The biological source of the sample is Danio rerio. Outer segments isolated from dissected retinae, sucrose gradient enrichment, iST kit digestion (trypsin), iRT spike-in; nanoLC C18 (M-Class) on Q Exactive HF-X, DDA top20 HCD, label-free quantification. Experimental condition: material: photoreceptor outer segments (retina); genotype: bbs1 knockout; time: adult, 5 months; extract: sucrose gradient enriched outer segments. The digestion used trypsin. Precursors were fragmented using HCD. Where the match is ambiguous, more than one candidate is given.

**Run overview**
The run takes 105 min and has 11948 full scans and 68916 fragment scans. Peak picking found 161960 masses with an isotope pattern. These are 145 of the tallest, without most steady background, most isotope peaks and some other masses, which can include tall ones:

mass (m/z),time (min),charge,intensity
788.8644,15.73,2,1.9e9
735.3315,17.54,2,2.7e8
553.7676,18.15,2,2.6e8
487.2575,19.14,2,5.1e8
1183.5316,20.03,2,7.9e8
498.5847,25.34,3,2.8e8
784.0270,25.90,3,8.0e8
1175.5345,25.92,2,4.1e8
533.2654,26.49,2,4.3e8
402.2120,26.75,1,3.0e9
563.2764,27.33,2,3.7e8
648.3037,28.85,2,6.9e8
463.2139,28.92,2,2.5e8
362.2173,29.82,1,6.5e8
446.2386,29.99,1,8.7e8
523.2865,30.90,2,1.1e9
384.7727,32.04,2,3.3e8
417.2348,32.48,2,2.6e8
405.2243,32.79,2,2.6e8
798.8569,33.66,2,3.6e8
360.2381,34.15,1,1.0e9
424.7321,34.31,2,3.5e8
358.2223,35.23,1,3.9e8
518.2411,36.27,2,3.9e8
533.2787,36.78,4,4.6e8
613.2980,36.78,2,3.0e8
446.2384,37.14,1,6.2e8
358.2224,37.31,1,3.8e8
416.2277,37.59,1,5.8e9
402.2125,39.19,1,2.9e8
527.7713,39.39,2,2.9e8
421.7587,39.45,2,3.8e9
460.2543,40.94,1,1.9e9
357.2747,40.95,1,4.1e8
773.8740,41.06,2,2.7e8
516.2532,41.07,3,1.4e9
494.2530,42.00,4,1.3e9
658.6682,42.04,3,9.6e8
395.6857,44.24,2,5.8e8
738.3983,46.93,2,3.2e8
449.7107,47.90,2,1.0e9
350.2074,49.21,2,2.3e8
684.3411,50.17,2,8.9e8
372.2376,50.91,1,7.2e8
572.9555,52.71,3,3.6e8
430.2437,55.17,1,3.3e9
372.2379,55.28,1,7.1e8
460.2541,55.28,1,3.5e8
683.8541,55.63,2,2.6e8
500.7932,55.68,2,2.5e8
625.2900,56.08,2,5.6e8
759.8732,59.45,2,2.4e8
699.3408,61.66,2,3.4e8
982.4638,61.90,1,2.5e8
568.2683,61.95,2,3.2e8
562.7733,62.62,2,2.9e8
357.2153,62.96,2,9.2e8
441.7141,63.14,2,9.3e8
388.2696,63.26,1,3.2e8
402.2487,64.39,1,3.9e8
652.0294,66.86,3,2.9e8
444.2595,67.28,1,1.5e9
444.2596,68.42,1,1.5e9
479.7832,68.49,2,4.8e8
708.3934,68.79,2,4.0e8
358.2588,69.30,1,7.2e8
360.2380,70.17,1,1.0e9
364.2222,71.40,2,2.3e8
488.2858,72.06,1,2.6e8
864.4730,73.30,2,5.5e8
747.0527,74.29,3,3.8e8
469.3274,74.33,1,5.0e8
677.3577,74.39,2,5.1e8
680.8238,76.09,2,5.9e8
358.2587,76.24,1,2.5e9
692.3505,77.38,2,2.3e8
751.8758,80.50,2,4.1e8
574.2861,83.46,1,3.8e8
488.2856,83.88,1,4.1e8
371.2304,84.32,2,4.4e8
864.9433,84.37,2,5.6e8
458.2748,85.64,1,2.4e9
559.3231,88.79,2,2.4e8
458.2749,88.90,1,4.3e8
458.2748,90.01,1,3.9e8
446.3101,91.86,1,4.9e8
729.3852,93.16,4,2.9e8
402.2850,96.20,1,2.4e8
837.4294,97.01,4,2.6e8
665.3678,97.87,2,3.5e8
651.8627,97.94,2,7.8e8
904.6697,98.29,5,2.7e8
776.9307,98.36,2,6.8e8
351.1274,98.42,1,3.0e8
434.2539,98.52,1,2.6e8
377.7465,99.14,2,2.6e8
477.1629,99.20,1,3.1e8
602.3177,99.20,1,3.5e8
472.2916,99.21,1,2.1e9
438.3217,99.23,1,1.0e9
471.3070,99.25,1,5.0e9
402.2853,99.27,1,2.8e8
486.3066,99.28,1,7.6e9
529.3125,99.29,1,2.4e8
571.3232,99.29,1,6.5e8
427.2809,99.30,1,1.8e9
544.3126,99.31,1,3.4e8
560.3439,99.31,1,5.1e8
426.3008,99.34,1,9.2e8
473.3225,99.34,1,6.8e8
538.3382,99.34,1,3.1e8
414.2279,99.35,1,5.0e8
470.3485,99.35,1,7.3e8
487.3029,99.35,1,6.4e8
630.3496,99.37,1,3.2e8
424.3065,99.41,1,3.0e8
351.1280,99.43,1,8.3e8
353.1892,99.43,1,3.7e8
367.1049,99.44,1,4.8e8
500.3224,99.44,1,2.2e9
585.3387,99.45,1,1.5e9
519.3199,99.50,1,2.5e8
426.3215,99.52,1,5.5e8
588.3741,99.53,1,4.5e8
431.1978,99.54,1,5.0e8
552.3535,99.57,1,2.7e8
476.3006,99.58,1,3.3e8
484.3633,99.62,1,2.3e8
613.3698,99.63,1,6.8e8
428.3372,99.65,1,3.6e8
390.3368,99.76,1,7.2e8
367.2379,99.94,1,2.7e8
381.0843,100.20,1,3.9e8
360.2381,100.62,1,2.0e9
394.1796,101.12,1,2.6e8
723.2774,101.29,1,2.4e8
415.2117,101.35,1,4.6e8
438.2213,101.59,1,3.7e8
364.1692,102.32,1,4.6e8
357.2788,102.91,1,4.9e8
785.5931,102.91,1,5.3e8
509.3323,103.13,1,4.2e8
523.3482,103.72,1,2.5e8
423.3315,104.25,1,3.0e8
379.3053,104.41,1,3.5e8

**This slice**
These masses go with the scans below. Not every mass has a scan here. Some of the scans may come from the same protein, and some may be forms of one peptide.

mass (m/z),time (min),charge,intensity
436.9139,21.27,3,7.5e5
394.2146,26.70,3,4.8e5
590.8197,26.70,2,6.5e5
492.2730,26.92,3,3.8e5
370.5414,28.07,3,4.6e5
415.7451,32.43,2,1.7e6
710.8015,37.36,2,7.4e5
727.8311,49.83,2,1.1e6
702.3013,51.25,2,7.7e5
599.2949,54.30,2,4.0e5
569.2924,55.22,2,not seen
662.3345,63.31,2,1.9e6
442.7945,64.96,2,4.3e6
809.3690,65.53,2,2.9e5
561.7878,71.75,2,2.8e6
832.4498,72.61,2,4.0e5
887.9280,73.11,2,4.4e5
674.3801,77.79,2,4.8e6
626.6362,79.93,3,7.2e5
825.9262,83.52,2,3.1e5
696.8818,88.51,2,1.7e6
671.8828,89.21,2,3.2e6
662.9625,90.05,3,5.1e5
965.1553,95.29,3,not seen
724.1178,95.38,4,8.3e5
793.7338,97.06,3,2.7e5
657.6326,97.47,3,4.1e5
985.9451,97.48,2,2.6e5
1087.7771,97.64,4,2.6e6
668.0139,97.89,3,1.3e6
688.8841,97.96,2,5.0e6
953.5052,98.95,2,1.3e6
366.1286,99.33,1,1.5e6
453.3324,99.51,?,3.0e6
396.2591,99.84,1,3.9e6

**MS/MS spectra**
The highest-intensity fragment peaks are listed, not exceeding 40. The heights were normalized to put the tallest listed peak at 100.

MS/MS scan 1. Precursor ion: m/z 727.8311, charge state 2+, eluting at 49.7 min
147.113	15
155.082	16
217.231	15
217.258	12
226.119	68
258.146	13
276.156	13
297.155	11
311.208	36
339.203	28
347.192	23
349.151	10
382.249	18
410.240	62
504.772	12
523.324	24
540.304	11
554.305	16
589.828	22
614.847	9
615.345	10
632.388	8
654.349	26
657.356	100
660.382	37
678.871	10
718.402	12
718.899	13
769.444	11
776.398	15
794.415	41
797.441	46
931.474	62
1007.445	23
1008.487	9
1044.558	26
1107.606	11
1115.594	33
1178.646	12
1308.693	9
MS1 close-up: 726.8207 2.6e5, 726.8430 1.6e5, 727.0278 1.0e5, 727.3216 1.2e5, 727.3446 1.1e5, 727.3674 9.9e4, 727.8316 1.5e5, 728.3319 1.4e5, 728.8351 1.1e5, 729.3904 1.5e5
Identified fragments: {"y_8": 1007.45, "b_3 +YAN": 349.15}
Sequence: YANVTAETDWER [weak]
Protein: ATP-citrate synthase isoform X1 (aclya, A0AC58ILN4), if the peptide is right

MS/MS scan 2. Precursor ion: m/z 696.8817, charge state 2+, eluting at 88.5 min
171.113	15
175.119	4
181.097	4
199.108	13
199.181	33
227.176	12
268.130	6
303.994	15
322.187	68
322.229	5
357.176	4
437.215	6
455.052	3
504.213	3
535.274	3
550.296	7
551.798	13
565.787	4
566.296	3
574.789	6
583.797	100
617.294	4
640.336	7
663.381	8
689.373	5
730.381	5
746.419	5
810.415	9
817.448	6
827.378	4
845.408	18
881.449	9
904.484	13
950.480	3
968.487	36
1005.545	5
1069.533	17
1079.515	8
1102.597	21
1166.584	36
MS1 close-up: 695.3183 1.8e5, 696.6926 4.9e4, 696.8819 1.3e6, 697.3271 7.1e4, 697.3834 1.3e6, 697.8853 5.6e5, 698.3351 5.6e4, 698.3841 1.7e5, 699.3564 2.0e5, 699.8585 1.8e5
Identified fragments: {"y_1 +R": 175.12, "y_2 +F": 322.19, "y_3 +D": 437.22, "y_4 +L": 550.30, "y_5 +I": 663.38, "y_6 +M[+15.9949]": 810.42, "y_7 +A": 881.45, "y_8 +S": 968.49, "y_9 +T": 1069.53, "y_9^2": 535.27, "y_10 +P": 1166.58, "y_10^2": 583.80, "y_11^2 +L": 640.34, "b_2 +IL": 227.18, "b_7": 730.38, "y_6-64": 746.42, "y_8-64": 904.48, "y_8-18": 950.48, "y_10-64^2": 551.80, "y_10-18^2": 574.79, "a_2": 199.18, "int PT-28": 171.11, "int PT-18": 181.10, "int PT": 199.11, "int PTSA": 357.18, "int PTSAM[+15.9949]": 504.21, "int PTSAM[+15.9949]I": 617.29}
Sequence: ILPTSAM[+15.9949]ILDFR [very strong]
Protein: Retinol-binding protein 3 isoform X1 (rbp3, A0AC58GUV7)

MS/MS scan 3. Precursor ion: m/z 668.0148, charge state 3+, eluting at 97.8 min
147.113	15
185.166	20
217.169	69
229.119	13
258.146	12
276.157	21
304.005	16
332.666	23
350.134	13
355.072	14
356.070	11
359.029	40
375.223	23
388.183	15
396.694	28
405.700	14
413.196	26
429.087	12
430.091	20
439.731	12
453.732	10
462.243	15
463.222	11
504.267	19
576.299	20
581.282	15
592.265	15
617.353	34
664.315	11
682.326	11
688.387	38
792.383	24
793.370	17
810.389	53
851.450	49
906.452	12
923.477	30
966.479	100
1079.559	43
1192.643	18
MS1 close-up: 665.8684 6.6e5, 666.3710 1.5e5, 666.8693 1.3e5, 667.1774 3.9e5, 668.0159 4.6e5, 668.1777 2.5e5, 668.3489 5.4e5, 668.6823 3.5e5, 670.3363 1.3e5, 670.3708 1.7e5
Identified fragments: {"y_1 +K": 147.11, "y_2 +E": 276.16, "y_3 +V": 375.22, "y_4 +E": 504.27, "y_5 +L": 617.35, "y_6 +A": 688.39, "y_7 +Y": 851.45, "y_8 +D": 966.48, "y_9 +L": 1079.56, "y_10 +L": 1192.64, "b_3 +QHF": 413.20, "b_5 +PA": 581.28, "b_6 +T": 682.33, "b_7 +Q": 810.39, "b_7^2": 405.70, "b_8 +L": 923.48, "b_8^2": 462.24, "b_10^2 +LD": 576.30, "y_2-18": 258.15, "b_6-18": 664.32, "b_6-18^2": 332.67, "b_7-18": 792.38, "b_7-17": 793.37, "b_7-18^2": 396.69, "b_8-17": 906.45, "b_8-17^2": 453.73, "int LD": 229.12, "int DYA": 350.13, "int LDYA": 463.22}
Sequence: QHFPATQLLDYALEVEK [very strong]
Protein: ATP-citrate synthase isoform X1 (aclya, A0AC58ILN4)

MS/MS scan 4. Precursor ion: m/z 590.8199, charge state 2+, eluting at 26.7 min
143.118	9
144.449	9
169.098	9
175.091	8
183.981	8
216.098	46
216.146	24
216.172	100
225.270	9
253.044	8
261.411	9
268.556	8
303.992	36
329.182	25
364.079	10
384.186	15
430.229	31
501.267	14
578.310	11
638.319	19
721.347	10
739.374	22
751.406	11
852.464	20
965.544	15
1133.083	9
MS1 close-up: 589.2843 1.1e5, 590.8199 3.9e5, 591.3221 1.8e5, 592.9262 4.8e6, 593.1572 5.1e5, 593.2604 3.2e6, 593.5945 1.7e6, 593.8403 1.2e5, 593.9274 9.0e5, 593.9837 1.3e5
Identified fragments: {"y_4": 430.23, "y_5 +A": 501.27, "y_7 +TH": 739.37, "y_8 +L": 852.46, "y_9 +L": 965.54, "b_2 +SQ": 216.10, "b_3 +L": 329.18, "b_7": 751.41, "int AP": 169.10}
Sequence: SQLLTHAPADK [very strong]
Protein: ATP-citrate synthase isoform X1 (aclya, A0AC58ILN4)

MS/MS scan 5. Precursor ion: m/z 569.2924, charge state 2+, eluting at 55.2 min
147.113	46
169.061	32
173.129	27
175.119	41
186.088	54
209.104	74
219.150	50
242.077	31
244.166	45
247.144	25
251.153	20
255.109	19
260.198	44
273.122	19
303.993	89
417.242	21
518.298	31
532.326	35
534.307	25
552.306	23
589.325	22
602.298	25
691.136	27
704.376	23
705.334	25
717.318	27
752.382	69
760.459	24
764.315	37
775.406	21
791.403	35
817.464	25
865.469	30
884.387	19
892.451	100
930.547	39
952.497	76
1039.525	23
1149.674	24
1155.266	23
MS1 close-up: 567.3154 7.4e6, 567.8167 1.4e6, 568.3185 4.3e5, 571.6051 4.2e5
Identified fragments: {"y_1 +K": 147.11, "y_2 +L": 260.20, "y_5 +DVD": 589.33, "y_6 +Y": 752.38, "y_7 +I": 865.47, "y_8 +S": 952.50, "b_2 +GQ": 186.09, "b_3 +S": 273.12, "b_2-17": 169.06, "b_3-18": 255.11}
Sequence: GQSIYDVDLK [very strong]
Protein: Hemopexin (hpx, Q6PHG2)

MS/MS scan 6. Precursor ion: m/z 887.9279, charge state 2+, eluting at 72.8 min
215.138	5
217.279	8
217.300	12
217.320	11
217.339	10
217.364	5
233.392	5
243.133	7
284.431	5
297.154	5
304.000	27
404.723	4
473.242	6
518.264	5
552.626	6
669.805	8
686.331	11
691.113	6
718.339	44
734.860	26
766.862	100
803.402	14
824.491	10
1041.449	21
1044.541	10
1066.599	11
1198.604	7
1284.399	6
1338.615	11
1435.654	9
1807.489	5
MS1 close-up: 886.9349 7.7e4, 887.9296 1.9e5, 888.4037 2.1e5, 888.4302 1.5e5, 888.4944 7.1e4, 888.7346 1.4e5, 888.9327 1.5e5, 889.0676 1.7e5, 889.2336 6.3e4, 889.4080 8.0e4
Identified fragments: {"y_8": 1041.45, "y_11 +PTV": 1338.62, "y_11^2": 669.81, "y_12 +P": 1435.65, "y_12^2": 718.34, "y_13^2 +P": 766.86, "b_2 +EL": 243.13, "y_13-64^2": 734.86, "a_2": 215.14}
Sequence: ELPPPTVPM[+15.9949]DYSWAR [strong]
Protein: ATP-citrate synthase isoform X1 (aclya, A0AC58ILN4)

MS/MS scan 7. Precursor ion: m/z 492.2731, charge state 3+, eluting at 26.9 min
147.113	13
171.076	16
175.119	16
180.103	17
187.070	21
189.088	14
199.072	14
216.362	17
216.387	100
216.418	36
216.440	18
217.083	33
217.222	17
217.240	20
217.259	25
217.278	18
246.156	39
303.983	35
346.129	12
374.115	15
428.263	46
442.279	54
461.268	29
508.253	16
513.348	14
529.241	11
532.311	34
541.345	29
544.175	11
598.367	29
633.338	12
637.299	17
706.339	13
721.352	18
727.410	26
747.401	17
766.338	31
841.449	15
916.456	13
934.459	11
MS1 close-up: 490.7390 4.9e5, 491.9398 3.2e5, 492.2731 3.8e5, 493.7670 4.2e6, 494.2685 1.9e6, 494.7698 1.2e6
Identified fragments: {"y_1 +K": 147.11, "y_5": 461.27, "y_6 +A": 532.31, "y_8 +NT": 747.40, "b_4": 442.28, "b_5 +V": 541.35, "b_6 +G": 598.37, "b_7 +E": 727.41, "b_8 +N": 841.45, "y_11-17^2": 508.25, "a_5": 513.35}
Sequence: RATIVGENTAGGTVK at M+1 [very strong]
Protein: Retinol-binding protein 3 isoform X1 (rbp3, A0AC58GUV7)

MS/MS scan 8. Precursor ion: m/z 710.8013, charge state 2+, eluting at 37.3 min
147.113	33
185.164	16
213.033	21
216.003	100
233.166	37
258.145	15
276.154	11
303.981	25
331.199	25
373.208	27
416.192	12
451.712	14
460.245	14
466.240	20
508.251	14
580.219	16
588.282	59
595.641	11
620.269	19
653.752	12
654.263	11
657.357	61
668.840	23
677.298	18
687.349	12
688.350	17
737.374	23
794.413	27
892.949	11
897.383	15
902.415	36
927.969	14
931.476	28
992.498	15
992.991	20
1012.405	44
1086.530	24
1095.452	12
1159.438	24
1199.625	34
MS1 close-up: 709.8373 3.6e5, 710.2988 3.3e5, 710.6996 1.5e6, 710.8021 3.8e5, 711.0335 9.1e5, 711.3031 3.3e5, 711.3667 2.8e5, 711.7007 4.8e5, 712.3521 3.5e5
Identified fragments: {"y_1 +K": 147.11, "y_2 +E": 276.15, "y_3 +P": 373.21, "y_4 +S": 460.25, "y_5 +C[+57.0215]": 620.27, "y_7 +NY": 897.38, "y_8 +D": 1012.41, "y_9 +M[+15.9949]": 1159.44, "y_9^2": 580.22, "y_10^2 +F": 653.75, "y_2-18": 258.15, "a_2": 233.17}
Sequence: IFM[+15.9949]DNYC[+57.0215]SPEK at M+1 [very strong]
Protein: Retinol-binding protein 3 isoform X1 (rbp3, A0AC58GUV7)

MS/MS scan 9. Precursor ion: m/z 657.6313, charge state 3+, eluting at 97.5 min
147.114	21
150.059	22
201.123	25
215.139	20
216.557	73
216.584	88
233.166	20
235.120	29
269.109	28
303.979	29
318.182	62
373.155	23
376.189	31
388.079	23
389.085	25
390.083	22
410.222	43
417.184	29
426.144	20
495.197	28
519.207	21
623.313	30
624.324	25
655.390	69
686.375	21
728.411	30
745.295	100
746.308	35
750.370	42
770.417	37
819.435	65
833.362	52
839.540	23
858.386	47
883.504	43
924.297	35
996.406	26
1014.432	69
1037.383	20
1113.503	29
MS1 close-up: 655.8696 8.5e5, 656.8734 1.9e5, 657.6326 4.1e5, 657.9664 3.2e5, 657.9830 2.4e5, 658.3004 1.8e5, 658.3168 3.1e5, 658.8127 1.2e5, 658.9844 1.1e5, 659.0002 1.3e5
Identified fragments: {"y_1 +M": 150.06, "y_4 +HMT": 519.21, "y_6^2 +PE": 373.16, "y_7 +L": 858.39, "b_2 +HP": 235.12, "b_8": 1014.43, "b_9 +V": 1113.50, "b_7-18": 833.36, "b_7-18^2": 417.18}
Sequence: HPWDDISYVLPEHMTM [strong]
Protein: ATP-citrate synthase isoform X1 (aclya, A0AC58ILN4)
Looks chimeric with: GLFIIDPNGIVR/2 at m/z 657.38, with b_3 318.18, y_6 655.39, y_7 770.42, y_8 883.50

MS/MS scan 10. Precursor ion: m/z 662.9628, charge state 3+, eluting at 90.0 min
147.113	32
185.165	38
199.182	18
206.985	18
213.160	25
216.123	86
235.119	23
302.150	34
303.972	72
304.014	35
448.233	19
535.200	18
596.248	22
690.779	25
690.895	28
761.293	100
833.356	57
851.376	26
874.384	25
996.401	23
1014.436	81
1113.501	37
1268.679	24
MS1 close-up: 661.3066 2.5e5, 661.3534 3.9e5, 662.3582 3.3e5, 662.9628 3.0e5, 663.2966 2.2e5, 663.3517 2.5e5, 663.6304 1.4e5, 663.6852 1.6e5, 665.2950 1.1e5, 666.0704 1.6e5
Relative to scan 9, the neutral mass is about 15.99 Da heavier. Recurring here: that scan's b_2, b_8 and b_9. Moved by the same mass: that scan's y_4 to 535.20, y_7 to 874.38.
Identified fragments: {"y_4": 535.20, "y_6 +PE": 761.29, "y_7 +L": 874.38, "b_2 +HP": 235.12, "b_7": 851.38, "b_8 +Y": 1014.44, "b_9 +V": 1113.50, "b_7-18": 833.36, "b_8-18": 996.40, "int VL-28": 185.17, "int VL": 213.16}
Sequence: HPWDDISYVLPEHM[+15.9949]TM [weak]; alternatively HPWDDISYVLPEHMTM[+15.9949] [very weak]
The fragments leave the site open.
Protein: ATP-citrate synthase isoform X1 (aclya, A0AC58ILN4)

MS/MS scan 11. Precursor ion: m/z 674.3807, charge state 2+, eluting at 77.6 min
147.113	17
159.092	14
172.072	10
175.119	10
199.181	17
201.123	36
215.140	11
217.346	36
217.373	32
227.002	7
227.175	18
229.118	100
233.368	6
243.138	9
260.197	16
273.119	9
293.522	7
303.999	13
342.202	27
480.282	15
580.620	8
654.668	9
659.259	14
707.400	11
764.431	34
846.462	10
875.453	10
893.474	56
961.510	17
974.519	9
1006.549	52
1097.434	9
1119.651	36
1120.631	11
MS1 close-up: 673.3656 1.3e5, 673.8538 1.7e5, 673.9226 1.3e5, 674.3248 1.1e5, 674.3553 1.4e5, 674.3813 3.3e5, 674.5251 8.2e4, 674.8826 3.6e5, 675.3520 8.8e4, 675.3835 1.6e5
Identified fragments: {"y_1 +K": 147.11, "y_2 +L": 260.20, "y_4 +GY": 480.28, "y_6 +NI": 707.40, "y_7 +G": 764.43, "y_8 +E": 893.47, "y_9 +L": 1006.55, "y_10 +I": 1119.65, "b_2 +VE": 229.12, "b_3 +I": 342.20, "y_8-18": 875.45, "a_2": 201.12, "int GN": 172.07, "int IL-28": 199.18, "int IL": 227.18}
Sequence: VEILEGNIGYLK [very strong]
Protein: Retinol-binding protein 3 isoform X1 (rbp3, A0AC58GUV7)

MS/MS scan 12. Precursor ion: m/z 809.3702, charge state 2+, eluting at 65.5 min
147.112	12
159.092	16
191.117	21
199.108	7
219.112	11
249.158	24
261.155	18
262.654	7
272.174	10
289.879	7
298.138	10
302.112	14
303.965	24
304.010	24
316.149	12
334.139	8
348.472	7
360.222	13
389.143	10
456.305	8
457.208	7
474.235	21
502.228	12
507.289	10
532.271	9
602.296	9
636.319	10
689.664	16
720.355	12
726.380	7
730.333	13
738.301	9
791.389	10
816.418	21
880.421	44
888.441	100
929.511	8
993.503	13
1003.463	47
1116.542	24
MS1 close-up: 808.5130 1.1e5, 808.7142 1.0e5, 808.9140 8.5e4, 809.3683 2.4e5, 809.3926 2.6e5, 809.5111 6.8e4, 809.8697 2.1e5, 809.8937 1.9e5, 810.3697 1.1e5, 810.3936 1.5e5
Identified fragments: {"y_1 +K": 147.11, "y_2 +N": 261.16, "y_3 +V": 360.22, "y_4 +F": 507.29, "y_7 +PM[+15.9949]E": 880.42, "y_8 +L": 993.50, "b_2 +AF": 219.11, "b_3 +D": 334.14, "y_7-64": 816.42, "y_8-64": 929.51, "a_2": 191.12}
Sequence: AFDSGM[+15.9949]LPM[+15.9949]EFVNK [very strong]
Protein: ATP-citrate synthase isoform X1 (aclya, A0AC58ILN4)

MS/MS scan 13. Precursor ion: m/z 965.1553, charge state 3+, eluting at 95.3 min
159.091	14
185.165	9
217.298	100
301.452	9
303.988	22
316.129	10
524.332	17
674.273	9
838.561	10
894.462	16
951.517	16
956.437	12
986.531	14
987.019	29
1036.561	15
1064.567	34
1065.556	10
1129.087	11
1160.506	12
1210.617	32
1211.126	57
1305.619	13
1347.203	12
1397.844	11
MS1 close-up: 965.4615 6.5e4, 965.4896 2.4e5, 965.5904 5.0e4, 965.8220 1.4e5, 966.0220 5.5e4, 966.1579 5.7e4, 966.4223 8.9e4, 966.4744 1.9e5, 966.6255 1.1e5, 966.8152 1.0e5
Identified fragments: {"y_4": 524.33, "y_16^2": 894.46, "y_18^2 +AI": 986.53, "y_20^2 +GV": 1064.57, "y_21^2 +E": 1129.09, "y_22^2 +Y": 1210.62, "y_22^2 M+1": 1211.13}
Sequence: TTDGVYEGVAIGGDRYPGSVFIDHVLR [weak]
Protein: ATP-citrate synthase isoform X1 (aclya, A0AC58ILN4), if the peptide is right

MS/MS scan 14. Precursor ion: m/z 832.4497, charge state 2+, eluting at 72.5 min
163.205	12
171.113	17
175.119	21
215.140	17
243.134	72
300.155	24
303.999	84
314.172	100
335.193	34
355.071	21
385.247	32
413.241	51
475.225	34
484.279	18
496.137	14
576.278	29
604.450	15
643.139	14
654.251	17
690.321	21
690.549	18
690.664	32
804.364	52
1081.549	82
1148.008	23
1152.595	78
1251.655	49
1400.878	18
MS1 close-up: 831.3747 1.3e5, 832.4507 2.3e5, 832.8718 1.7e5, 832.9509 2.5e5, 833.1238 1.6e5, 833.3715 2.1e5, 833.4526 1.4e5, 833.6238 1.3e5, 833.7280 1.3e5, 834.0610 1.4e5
Identified fragments: {"y_3 +STK": 335.19, "y_10": 1081.55, "y_11 +A": 1152.60, "y_12 +V": 1251.66, "b_2 +LE": 243.13, "b_3 +A": 314.17, "b_4 +V": 413.24, "a_2": 215.14, "a_4": 385.25, "int AV": 171.11, "int EAV": 300.16}
Sequence: LEAVVAGGEYNLISTK [strong]
Protein: Retinol-binding protein 3 isoform X1 (rbp3, A0AC58GUV7)

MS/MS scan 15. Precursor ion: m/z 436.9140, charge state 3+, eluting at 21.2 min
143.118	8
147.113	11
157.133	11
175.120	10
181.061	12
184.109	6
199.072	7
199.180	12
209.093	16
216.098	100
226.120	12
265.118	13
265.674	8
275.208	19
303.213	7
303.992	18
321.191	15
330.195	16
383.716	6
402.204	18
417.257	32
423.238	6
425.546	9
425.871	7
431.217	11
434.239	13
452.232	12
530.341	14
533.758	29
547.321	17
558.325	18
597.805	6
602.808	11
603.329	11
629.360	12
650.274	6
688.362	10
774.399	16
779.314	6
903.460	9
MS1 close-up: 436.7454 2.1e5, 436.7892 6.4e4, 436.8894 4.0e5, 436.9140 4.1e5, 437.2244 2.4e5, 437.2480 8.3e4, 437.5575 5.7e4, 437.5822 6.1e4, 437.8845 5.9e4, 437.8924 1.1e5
Against scan 4, this peptide measures about 128.09 Da heavier. Recurring here: scan 4's b_2. Shifted by that mass: that scan's y_4 to 558.33 (y_5 here), y_5 to 629.36 (y_6 here).
Identified fragments: {"y_1 +K": 147.11, "y_2 +K": 275.21, "y_5 +PAD": 558.33, "y_6 +A": 629.36, "y_7^2 +H": 383.72, "y_8^2 +T": 434.24, "y_10^2 +LL": 547.32, "b_2 +SQ": 216.10, "b_2-17": 199.07, "int LTHA": 423.24}
Sequence: SQLLTHAPADKK [very strong]
Protein: ATP-citrate synthase isoform X1 (aclya, A0AC58ILN4)
Looks chimeric with: NKYEDEINKR/3 at m/z 436.89, with y_1 175.12, y_2 303.21, y_3 417.26, y_4 530.34, b_5 650.27, y_7 903.46

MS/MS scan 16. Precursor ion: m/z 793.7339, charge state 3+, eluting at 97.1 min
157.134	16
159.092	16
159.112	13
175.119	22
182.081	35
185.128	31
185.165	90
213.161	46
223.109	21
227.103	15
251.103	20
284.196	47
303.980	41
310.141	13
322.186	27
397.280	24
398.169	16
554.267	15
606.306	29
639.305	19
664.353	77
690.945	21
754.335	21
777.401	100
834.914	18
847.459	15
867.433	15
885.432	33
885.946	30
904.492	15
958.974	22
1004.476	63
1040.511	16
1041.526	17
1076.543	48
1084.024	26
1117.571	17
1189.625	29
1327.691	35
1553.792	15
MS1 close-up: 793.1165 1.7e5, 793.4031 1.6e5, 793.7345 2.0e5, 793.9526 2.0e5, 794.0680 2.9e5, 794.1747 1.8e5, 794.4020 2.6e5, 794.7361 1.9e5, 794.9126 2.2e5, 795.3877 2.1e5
Identified fragments: {"y_1 +R": 175.12, "y_5": 639.31, "y_6 +D": 754.34, "y_7 +I": 867.43, "y_8 +H": 1004.48, "y_9 +I": 1117.57, "y_11 +PL": 1327.69, "y_11^2": 664.35, "y_13 +PE": 1553.79, "y_13^2": 777.40, "y_14^2 +D": 834.91, "y_15^2 +T": 885.43, "y_16^2 +F": 958.97, "y_17^2 +Y": 1040.51, "y_18^2 +S": 1084.02, "b_2 +IV": 213.16, "a_2": 185.17, "int SY-28": 223.11, "int PE": 227.10, "int SY": 251.10, "int SYF": 398.17}
Sequence: IVSYFTDPEPLIHIDSVYDR [very strong]
Protein: Retinol-binding protein 3 isoform X1 (rbp3, A0AC58GUV7)

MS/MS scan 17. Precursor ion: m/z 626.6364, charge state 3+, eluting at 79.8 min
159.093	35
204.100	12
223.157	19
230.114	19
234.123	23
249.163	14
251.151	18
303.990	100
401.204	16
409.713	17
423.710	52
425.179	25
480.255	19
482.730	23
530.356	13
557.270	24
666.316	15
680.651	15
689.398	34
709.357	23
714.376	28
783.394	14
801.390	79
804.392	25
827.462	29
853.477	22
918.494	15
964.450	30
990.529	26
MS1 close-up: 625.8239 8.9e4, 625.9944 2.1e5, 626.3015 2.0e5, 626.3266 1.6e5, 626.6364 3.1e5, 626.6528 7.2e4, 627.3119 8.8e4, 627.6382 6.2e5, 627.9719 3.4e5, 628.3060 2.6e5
Identified fragments: {"y_5": 557.27, "y_7 +PF": 801.39, "y_7^2": 401.20, "y_8 +Y": 964.45, "y_8^2": 482.73, "y_13-18^2": 709.36, "b_7-17": 666.32, "a_2": 230.11}
Sequence: QEPSVAAMVYPFTGDHK at M+1 [weak]
Protein: ATP-citrate synthase isoform X1 (aclya, A0AC58ILN4), if the peptide is right

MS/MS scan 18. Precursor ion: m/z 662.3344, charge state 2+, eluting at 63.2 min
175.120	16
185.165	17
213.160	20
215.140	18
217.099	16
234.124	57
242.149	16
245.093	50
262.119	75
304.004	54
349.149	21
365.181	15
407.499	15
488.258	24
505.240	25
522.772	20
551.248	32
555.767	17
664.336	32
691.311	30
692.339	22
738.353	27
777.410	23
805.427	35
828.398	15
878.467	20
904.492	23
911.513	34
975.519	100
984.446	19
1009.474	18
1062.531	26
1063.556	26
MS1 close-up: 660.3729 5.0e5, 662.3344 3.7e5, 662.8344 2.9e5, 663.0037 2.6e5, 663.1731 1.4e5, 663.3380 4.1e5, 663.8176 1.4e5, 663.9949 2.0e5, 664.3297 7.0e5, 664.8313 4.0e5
Identified fragments: {"y_3 +M[+15.9949]AK": 365.18, "y_5 +AD": 551.25, "y_6 +I": 664.34, "y_7 +L": 777.41, "y_8 +T": 878.47, "y_9 +P": 975.52, "y_9^2": 488.26, "y_10 +S": 1062.53, "b_2 +NF": 262.12, "b_3 +S": 349.15, "y_9-64": 911.51, "y_10-18^2": 522.77, "b_2-17": 245.09, "a_2": 234.12, "int TL": 215.14}
Sequence: NFSPTLIADM[+15.9949]AK [very strong]
Protein: Retinol-binding protein 3 isoform X1 (rbp3, A0AC58GUV7)

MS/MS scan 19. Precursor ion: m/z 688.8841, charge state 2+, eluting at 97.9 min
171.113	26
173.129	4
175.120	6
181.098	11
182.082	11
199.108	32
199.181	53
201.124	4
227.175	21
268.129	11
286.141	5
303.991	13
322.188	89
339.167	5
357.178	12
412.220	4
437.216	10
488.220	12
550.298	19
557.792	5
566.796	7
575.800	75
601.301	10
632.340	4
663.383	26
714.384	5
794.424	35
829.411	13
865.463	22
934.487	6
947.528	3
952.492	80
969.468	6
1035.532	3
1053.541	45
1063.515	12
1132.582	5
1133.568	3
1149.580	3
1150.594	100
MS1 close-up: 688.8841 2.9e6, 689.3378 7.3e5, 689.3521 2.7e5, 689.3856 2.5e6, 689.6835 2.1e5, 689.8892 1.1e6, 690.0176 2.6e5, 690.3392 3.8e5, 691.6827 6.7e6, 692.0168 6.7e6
Against scan 2, the neutral mass is about 16.00 Da lighter. Shared peaks include scan 2's b_2, y_1, y_2, y_3, y_4 and y_5. Shifted by that mass: scan 2's b_7 to 714.38, y_6 to 794.42, y_7 to 865.46, y_8 to 952.49, y_9 to 1053.54.
Identified fragments: {"y_1 +R": 175.12, "y_2 +F": 322.19, "y_3 +D": 437.22, "y_4 +L": 550.30, "y_5 +I": 663.38, "y_6 +M": 794.42, "y_7 +A": 865.46, "y_8 +S": 952.49, "y_9 +T": 1053.54, "y_10 +P": 1150.59, "y_10^2": 575.80, "y_11^2 +L": 632.34, "b_2 +IL": 227.18, "b_7": 714.38, "y_8-18": 934.49, "y_9-18": 1035.53, "y_10-18": 1132.58, "y_10-17": 1133.57, "y_10-18^2": 566.80, "a_2": 199.18, "int PT-28": 171.11, "int PT-18": 181.10, "int PT": 199.11, "int PTS-18": 268.13, "int PTS": 286.14, "int PTSA": 357.18, "int PTSAM": 488.22, "int PTSAMI": 601.30}
Sequence: ILPTSAMILDFR [very strong]
Protein: Retinol-binding protein 3 isoform X1 (rbp3, A0AC58GUV7)

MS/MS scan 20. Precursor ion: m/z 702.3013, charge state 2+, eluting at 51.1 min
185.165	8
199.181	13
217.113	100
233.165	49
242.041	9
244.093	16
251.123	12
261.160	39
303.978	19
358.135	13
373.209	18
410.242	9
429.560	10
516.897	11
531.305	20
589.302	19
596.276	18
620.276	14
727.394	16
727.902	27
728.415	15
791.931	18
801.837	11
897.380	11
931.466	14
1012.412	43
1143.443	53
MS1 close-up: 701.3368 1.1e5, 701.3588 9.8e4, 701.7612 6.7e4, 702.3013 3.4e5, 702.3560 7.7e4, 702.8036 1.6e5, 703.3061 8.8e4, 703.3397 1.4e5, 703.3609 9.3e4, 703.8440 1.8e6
Identified fragments: {"y_3 +PEK": 373.21, "y_5 +C[+57.0215]S": 620.28, "y_7 +NY": 897.38, "y_8 +D": 1012.41, "y_9 +M": 1143.44, "b_2 +IF": 261.16, "a_2": 233.17}
Sequence: IFMDNYC[+57.0215]SPEK [very strong]
Protein: Retinol-binding protein 3 isoform X1 (rbp3, A0AC58GUV7)

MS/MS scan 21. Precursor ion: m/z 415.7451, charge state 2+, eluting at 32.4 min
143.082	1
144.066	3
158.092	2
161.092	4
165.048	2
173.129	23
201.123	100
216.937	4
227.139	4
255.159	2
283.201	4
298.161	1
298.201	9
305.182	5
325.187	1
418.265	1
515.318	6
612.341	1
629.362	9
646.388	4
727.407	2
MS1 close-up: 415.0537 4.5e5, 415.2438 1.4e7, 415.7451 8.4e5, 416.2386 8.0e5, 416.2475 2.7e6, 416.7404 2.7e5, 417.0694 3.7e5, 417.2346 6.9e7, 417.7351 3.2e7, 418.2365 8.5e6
Identified fragments: {"y_3 +TGK": 305.18, "y_4 +I": 418.27, "y_5 +P": 515.32, "y_6 +N": 629.36, "b_2 +SI": 201.12, "a_2": 173.13, "int INP": 325.19}
Sequence: SINPITGK at M+1 [very strong]
Protein: Retinol-binding protein 3 isoform X1 (rbp3, A0AC58GUV7)

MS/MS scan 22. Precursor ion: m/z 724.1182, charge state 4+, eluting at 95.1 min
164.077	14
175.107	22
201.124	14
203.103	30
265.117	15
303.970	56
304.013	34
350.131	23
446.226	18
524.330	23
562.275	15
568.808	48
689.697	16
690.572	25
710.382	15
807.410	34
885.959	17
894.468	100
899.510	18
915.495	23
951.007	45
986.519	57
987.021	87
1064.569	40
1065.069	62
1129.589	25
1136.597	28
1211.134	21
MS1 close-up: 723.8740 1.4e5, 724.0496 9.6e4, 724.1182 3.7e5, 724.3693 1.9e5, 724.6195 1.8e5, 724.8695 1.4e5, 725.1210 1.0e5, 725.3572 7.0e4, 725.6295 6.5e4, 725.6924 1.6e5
Identified fragments: {"y_4": 524.33, "y_7 +FID": 899.51, "y_16^2": 894.47, "y_17^2 +I": 951.01, "y_18^2 +A": 986.52, "y_20^2 +GV": 1064.57, "y_22^3 +YE": 807.41, "b_2 +TT": 203.10, "y_16-17^2": 885.96, "a_2": 175.11, "y_18^2 M+1": 987.02, "y_20^2 M+1": 1065.07}
Sequence: TTDGVYEGVAIGGDRYPGSVFIDHVLR [strong]
Protein: ATP-citrate synthase isoform X1 (aclya, A0AC58ILN4)

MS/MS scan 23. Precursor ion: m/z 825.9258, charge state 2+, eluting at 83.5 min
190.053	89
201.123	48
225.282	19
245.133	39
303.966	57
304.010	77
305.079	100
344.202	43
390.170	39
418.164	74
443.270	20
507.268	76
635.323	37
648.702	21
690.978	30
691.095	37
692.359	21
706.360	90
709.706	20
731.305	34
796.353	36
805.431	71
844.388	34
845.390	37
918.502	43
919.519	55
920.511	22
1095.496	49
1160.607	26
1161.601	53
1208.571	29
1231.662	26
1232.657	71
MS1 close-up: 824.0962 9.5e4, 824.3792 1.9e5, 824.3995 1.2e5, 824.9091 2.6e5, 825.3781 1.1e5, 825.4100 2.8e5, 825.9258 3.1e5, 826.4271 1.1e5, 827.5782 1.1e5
Identified fragments: {"y_7": 796.35, "y_10 +GEI": 1095.50, "y_11 +L": 1208.57, "b_2 +MI": 245.13, "b_3 +V": 344.20, "b_4 +V": 443.27, "y_7-17^2": 390.17}
Sequence: MIVVLGEIGGNEEYK [strong]
Protein: ATP-citrate synthase isoform X1 (aclya, A0AC58ILN4)

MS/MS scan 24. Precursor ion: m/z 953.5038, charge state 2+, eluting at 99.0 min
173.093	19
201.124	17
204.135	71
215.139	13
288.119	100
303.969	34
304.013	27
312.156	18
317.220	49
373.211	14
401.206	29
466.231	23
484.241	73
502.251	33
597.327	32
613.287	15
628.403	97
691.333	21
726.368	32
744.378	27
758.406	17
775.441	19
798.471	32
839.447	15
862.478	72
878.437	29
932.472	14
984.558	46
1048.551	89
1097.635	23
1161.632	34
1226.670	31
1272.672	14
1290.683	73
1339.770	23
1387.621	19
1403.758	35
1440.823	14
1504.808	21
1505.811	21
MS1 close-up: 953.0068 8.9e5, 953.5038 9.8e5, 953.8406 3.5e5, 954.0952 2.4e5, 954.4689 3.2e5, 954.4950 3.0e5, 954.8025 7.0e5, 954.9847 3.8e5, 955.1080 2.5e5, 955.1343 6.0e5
Identified fragments: {"y_2 +GK": 204.14, "y_3 +L": 317.22, "y_6 +PTL": 628.40, "y_7 +M[+15.9949]": 775.44, "y_8 +S": 862.48, "y_9 +W": 1048.55, "y_10 +L": 1161.63, "y_11 +E": 1290.68, "y_12 +I": 1403.76, "y_13 +T": 1504.81, "b_2 +TA": 173.09, "b_3 +D": 288.12, "b_4 +L": 401.21, "b_5 +T": 502.25, "b_7 +IE": 744.38, "y_7-17": 758.41, "y_8-64": 798.47, "y_9-64": 984.56, "y_10-64": 1097.64, "y_11-18": 1272.67, "y_12-64": 1339.77, "b_5-18": 484.24, "b_6-18": 597.33, "b_7-18": 726.37, "b_8-18": 839.45, "a_4": 373.21, "int LT": 215.14, "y_13 M+1": 1505.81}
Sequence: TADLTIELWSM[+15.9949]PTLLGK at M+1 [very strong]
Protein: Retinol-binding protein 3 isoform X1 (rbp3, A0AC58GUV7)

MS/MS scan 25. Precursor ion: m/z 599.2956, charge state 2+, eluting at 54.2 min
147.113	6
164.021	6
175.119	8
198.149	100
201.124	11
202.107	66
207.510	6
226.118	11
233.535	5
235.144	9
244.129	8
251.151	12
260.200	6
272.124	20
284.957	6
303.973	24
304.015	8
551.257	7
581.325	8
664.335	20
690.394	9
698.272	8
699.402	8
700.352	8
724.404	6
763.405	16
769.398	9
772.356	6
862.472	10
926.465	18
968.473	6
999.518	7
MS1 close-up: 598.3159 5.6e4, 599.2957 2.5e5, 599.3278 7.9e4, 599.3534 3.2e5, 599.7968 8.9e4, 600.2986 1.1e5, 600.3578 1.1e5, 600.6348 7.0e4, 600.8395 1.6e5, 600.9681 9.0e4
Identified fragments: {"y_1 +K": 147.11, "y_5": 551.26, "y_6 +L": 664.34, "y_7 +V": 763.41, "y_8 +Y": 926.47, "b_3 +DGV": 272.12, "y_2-17": 201.12, "y_7-64": 699.40, "y_8-64": 862.47, "a_3": 244.13}
Sequence: DGVYVLDM[+15.9949]AAK [very strong]
Protein: ATP-citrate synthase isoform X1 (aclya, A0AC58ILN4)

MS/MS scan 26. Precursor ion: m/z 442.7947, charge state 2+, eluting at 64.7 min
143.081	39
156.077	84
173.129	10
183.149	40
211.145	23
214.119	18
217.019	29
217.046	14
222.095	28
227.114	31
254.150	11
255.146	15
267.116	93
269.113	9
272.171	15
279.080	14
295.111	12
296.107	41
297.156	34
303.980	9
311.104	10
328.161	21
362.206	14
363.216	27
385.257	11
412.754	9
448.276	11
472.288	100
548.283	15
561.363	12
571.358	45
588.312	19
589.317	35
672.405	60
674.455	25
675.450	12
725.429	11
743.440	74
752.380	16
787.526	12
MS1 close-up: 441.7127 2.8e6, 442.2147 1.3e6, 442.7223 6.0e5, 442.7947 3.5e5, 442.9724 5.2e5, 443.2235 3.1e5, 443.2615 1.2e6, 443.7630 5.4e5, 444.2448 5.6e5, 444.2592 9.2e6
Identified fragments: {"y_4": 448.28, "y_5 +I": 561.36, "y_6 +I": 674.46, "y_7 +L": 787.53, "b_2 +PL": 211.15, "y_7-18^2": 385.26, "a_2": 183.15}
Sequence: PLIILTSK [moderate]
Protein: Retinol-binding protein 3 isoform X1 (rbp3, A0AC58GUV7), if the peptide is right

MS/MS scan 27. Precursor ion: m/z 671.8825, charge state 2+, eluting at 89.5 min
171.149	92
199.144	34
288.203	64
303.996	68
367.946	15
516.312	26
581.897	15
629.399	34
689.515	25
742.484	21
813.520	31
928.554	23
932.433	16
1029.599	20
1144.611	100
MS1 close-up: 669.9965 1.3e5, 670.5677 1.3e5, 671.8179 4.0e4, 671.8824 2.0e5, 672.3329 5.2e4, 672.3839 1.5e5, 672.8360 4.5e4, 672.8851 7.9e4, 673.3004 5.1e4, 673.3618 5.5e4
Identified fragments: {"y_2 +LR": 288.20, "y_4 +ID": 516.31, "y_5 +I": 629.40, "y_6 +L": 742.48, "y_7 +A": 813.52, "y_8 +D": 928.55, "y_9 +T": 1029.60, "y_10 +D": 1144.61, "b_2 +VV": 199.14, "a_2": 171.15}
Sequence: VVDTDALIIDLR [very strong]
Protein: Retinol-binding protein 3 isoform X1 (rbp3, A0AC58GUV7)

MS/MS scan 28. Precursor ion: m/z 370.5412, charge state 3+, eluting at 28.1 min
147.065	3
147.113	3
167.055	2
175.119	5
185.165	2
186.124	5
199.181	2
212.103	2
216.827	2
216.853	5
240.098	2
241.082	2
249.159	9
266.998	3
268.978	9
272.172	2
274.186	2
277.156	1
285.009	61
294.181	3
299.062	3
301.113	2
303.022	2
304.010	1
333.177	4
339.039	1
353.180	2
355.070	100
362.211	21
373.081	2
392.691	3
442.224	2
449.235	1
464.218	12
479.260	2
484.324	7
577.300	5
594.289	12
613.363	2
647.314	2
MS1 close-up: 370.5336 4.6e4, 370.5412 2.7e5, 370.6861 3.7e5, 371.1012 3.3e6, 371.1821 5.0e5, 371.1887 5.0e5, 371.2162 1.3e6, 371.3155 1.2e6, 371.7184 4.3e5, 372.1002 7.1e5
Identified fragments: {"y_1 +K": 147.11, "y_2 +F": 294.18, "y_5 +SEH": 647.31, "y_6^2 +H": 392.69, "y_7^2 +L": 449.24, "y_2-17": 277.16, "a_2": 185.17}
Sequence: IVLHSEHFK [strong]
Protein: Calcium-binding protein 39-like (cab39l, Q5U373)

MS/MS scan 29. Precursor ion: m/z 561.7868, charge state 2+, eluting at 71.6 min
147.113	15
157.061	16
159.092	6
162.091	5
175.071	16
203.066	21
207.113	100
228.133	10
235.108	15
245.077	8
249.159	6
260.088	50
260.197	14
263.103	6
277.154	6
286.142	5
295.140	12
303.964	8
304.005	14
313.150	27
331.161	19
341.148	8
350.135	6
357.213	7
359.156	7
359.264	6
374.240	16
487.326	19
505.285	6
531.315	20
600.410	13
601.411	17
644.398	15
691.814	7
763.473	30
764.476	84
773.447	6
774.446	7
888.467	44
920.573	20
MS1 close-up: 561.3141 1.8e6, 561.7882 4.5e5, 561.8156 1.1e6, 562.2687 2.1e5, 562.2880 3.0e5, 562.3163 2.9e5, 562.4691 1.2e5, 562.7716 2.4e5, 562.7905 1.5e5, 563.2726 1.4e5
Identified fragments: {"y_1 +K": 147.11, "y_2 +I": 260.20, "y_3 +V": 359.26, "y_5 +GD": 531.32, "y_6 +L": 644.40, "y_7 +E": 773.45, "y_8 +D": 888.47, "b_2 +SF": 235.11, "b_3 +D": 350.14, "a_2": 207.11, "int LGD": 286.14}
Sequence: SFDELGDVIK [very strong]
Protein: ATP-citrate synthase isoform X1 (aclya, A0AC58ILN4)
Looks chimeric with: SDGVYIINLK/2 at m/z 561.31, with b_2 203.07, b_3 260.09, b_4 359.16, y_3 374.24, y_4 487.33, y_5 600.41, y_6 763.47

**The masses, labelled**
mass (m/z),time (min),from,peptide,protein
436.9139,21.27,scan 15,SQLLTHAPADKK,aclya
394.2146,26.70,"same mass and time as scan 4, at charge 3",SQLLTHAPADK,aclya
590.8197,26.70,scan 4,SQLLTHAPADK,aclya
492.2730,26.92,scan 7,RATIVGENTAGGTVK at M+1,rbp3
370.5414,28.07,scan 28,IVLHSEHFK,cab39l
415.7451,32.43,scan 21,SINPITGK at M+1,rbp3
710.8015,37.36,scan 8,IFM[+15.9949]DNYC[+57.0215]SPEK at M+1,rbp3
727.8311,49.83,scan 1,YANVTAETDWER (uncertain),"aclya, if the peptide is right"
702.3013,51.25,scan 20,IFMDNYC[+57.0215]SPEK,rbp3
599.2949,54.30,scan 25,DGVYVLDM[+15.9949]AAK,aclya
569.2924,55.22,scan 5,GQSIYDVDLK,hpx
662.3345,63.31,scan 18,NFSPTLIADM[+15.9949]AK,rbp3
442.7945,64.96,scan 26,PLIILTSK (uncertain),"rbp3, if the peptide is right"
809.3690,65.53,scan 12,AFDSGM[+15.9949]LPM[+15.9949]EFVNK,aclya
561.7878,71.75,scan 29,SFDELGDVIK,aclya
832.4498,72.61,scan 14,LEAVVAGGEYNLISTK,rbp3
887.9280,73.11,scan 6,ELPPPTVPM[+15.9949]DYSWAR,aclya
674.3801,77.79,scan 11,VEILEGNIGYLK,rbp3
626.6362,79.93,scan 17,QEPSVAAMVYPFTGDHK at M+1 (uncertain),"aclya, if the peptide is right"
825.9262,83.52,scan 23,MIVVLGEIGGNEEYK,aclya
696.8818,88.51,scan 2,ILPTSAM[+15.9949]ILDFR,rbp3
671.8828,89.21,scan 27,VVDTDALIIDLR,rbp3
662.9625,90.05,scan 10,HPWDDISYVLPEHM[+15.9949]TM (site uncertain),aclya
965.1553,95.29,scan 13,TTDGVYEGVAIGGDRYPGSVFIDHVLR (uncertain),"aclya, if the peptide is right"
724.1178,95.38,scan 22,TTDGVYEGVAIGGDRYPGSVFIDHVLR,aclya
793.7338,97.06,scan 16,IVSYFTDPEPLIHIDSVYDR,rbp3
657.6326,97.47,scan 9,HPWDDISYVLPEHMTM,aclya
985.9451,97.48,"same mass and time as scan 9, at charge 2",HPWDDISYVLPEHMTM,aclya
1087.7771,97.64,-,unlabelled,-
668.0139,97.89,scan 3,QHFPATQLLDYALEVEK,aclya
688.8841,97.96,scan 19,ILPTSAMILDFR,rbp3
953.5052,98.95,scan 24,TADLTIELWSM[+15.9949]PTLLGK at M+1,rbp3
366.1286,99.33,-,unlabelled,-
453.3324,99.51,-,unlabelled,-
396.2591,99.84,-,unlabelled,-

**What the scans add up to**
- Scans 2, 7, 8, 11, 14, 16, 18, 19, 20, 21, 24 and 27: 10 peptides of Retinol-binding protein 3 isoform X1 (rbp3, A0AC58GUV7). These scans cover residues 21-43, 120-131, 156-167, 180-216, 248-262, 282-289, 349-364 and 449-460 of its 615 residues. Scan 26 may belong here too.
- Scans 3, 4, 6, 9, 10, 12, 15, 22, 23, 25 and 29: 10 peptides of ATP-citrate synthase isoform X1 (aclya, A0AC58ILN4). These scans cover residues 167-178, 210-220, 668-694, 703-717, 780-789, 806-820, 940-953, 987-1003 and 1077-1092 of its 1092 residues. Scans 1, 13 and 17 may belong here too.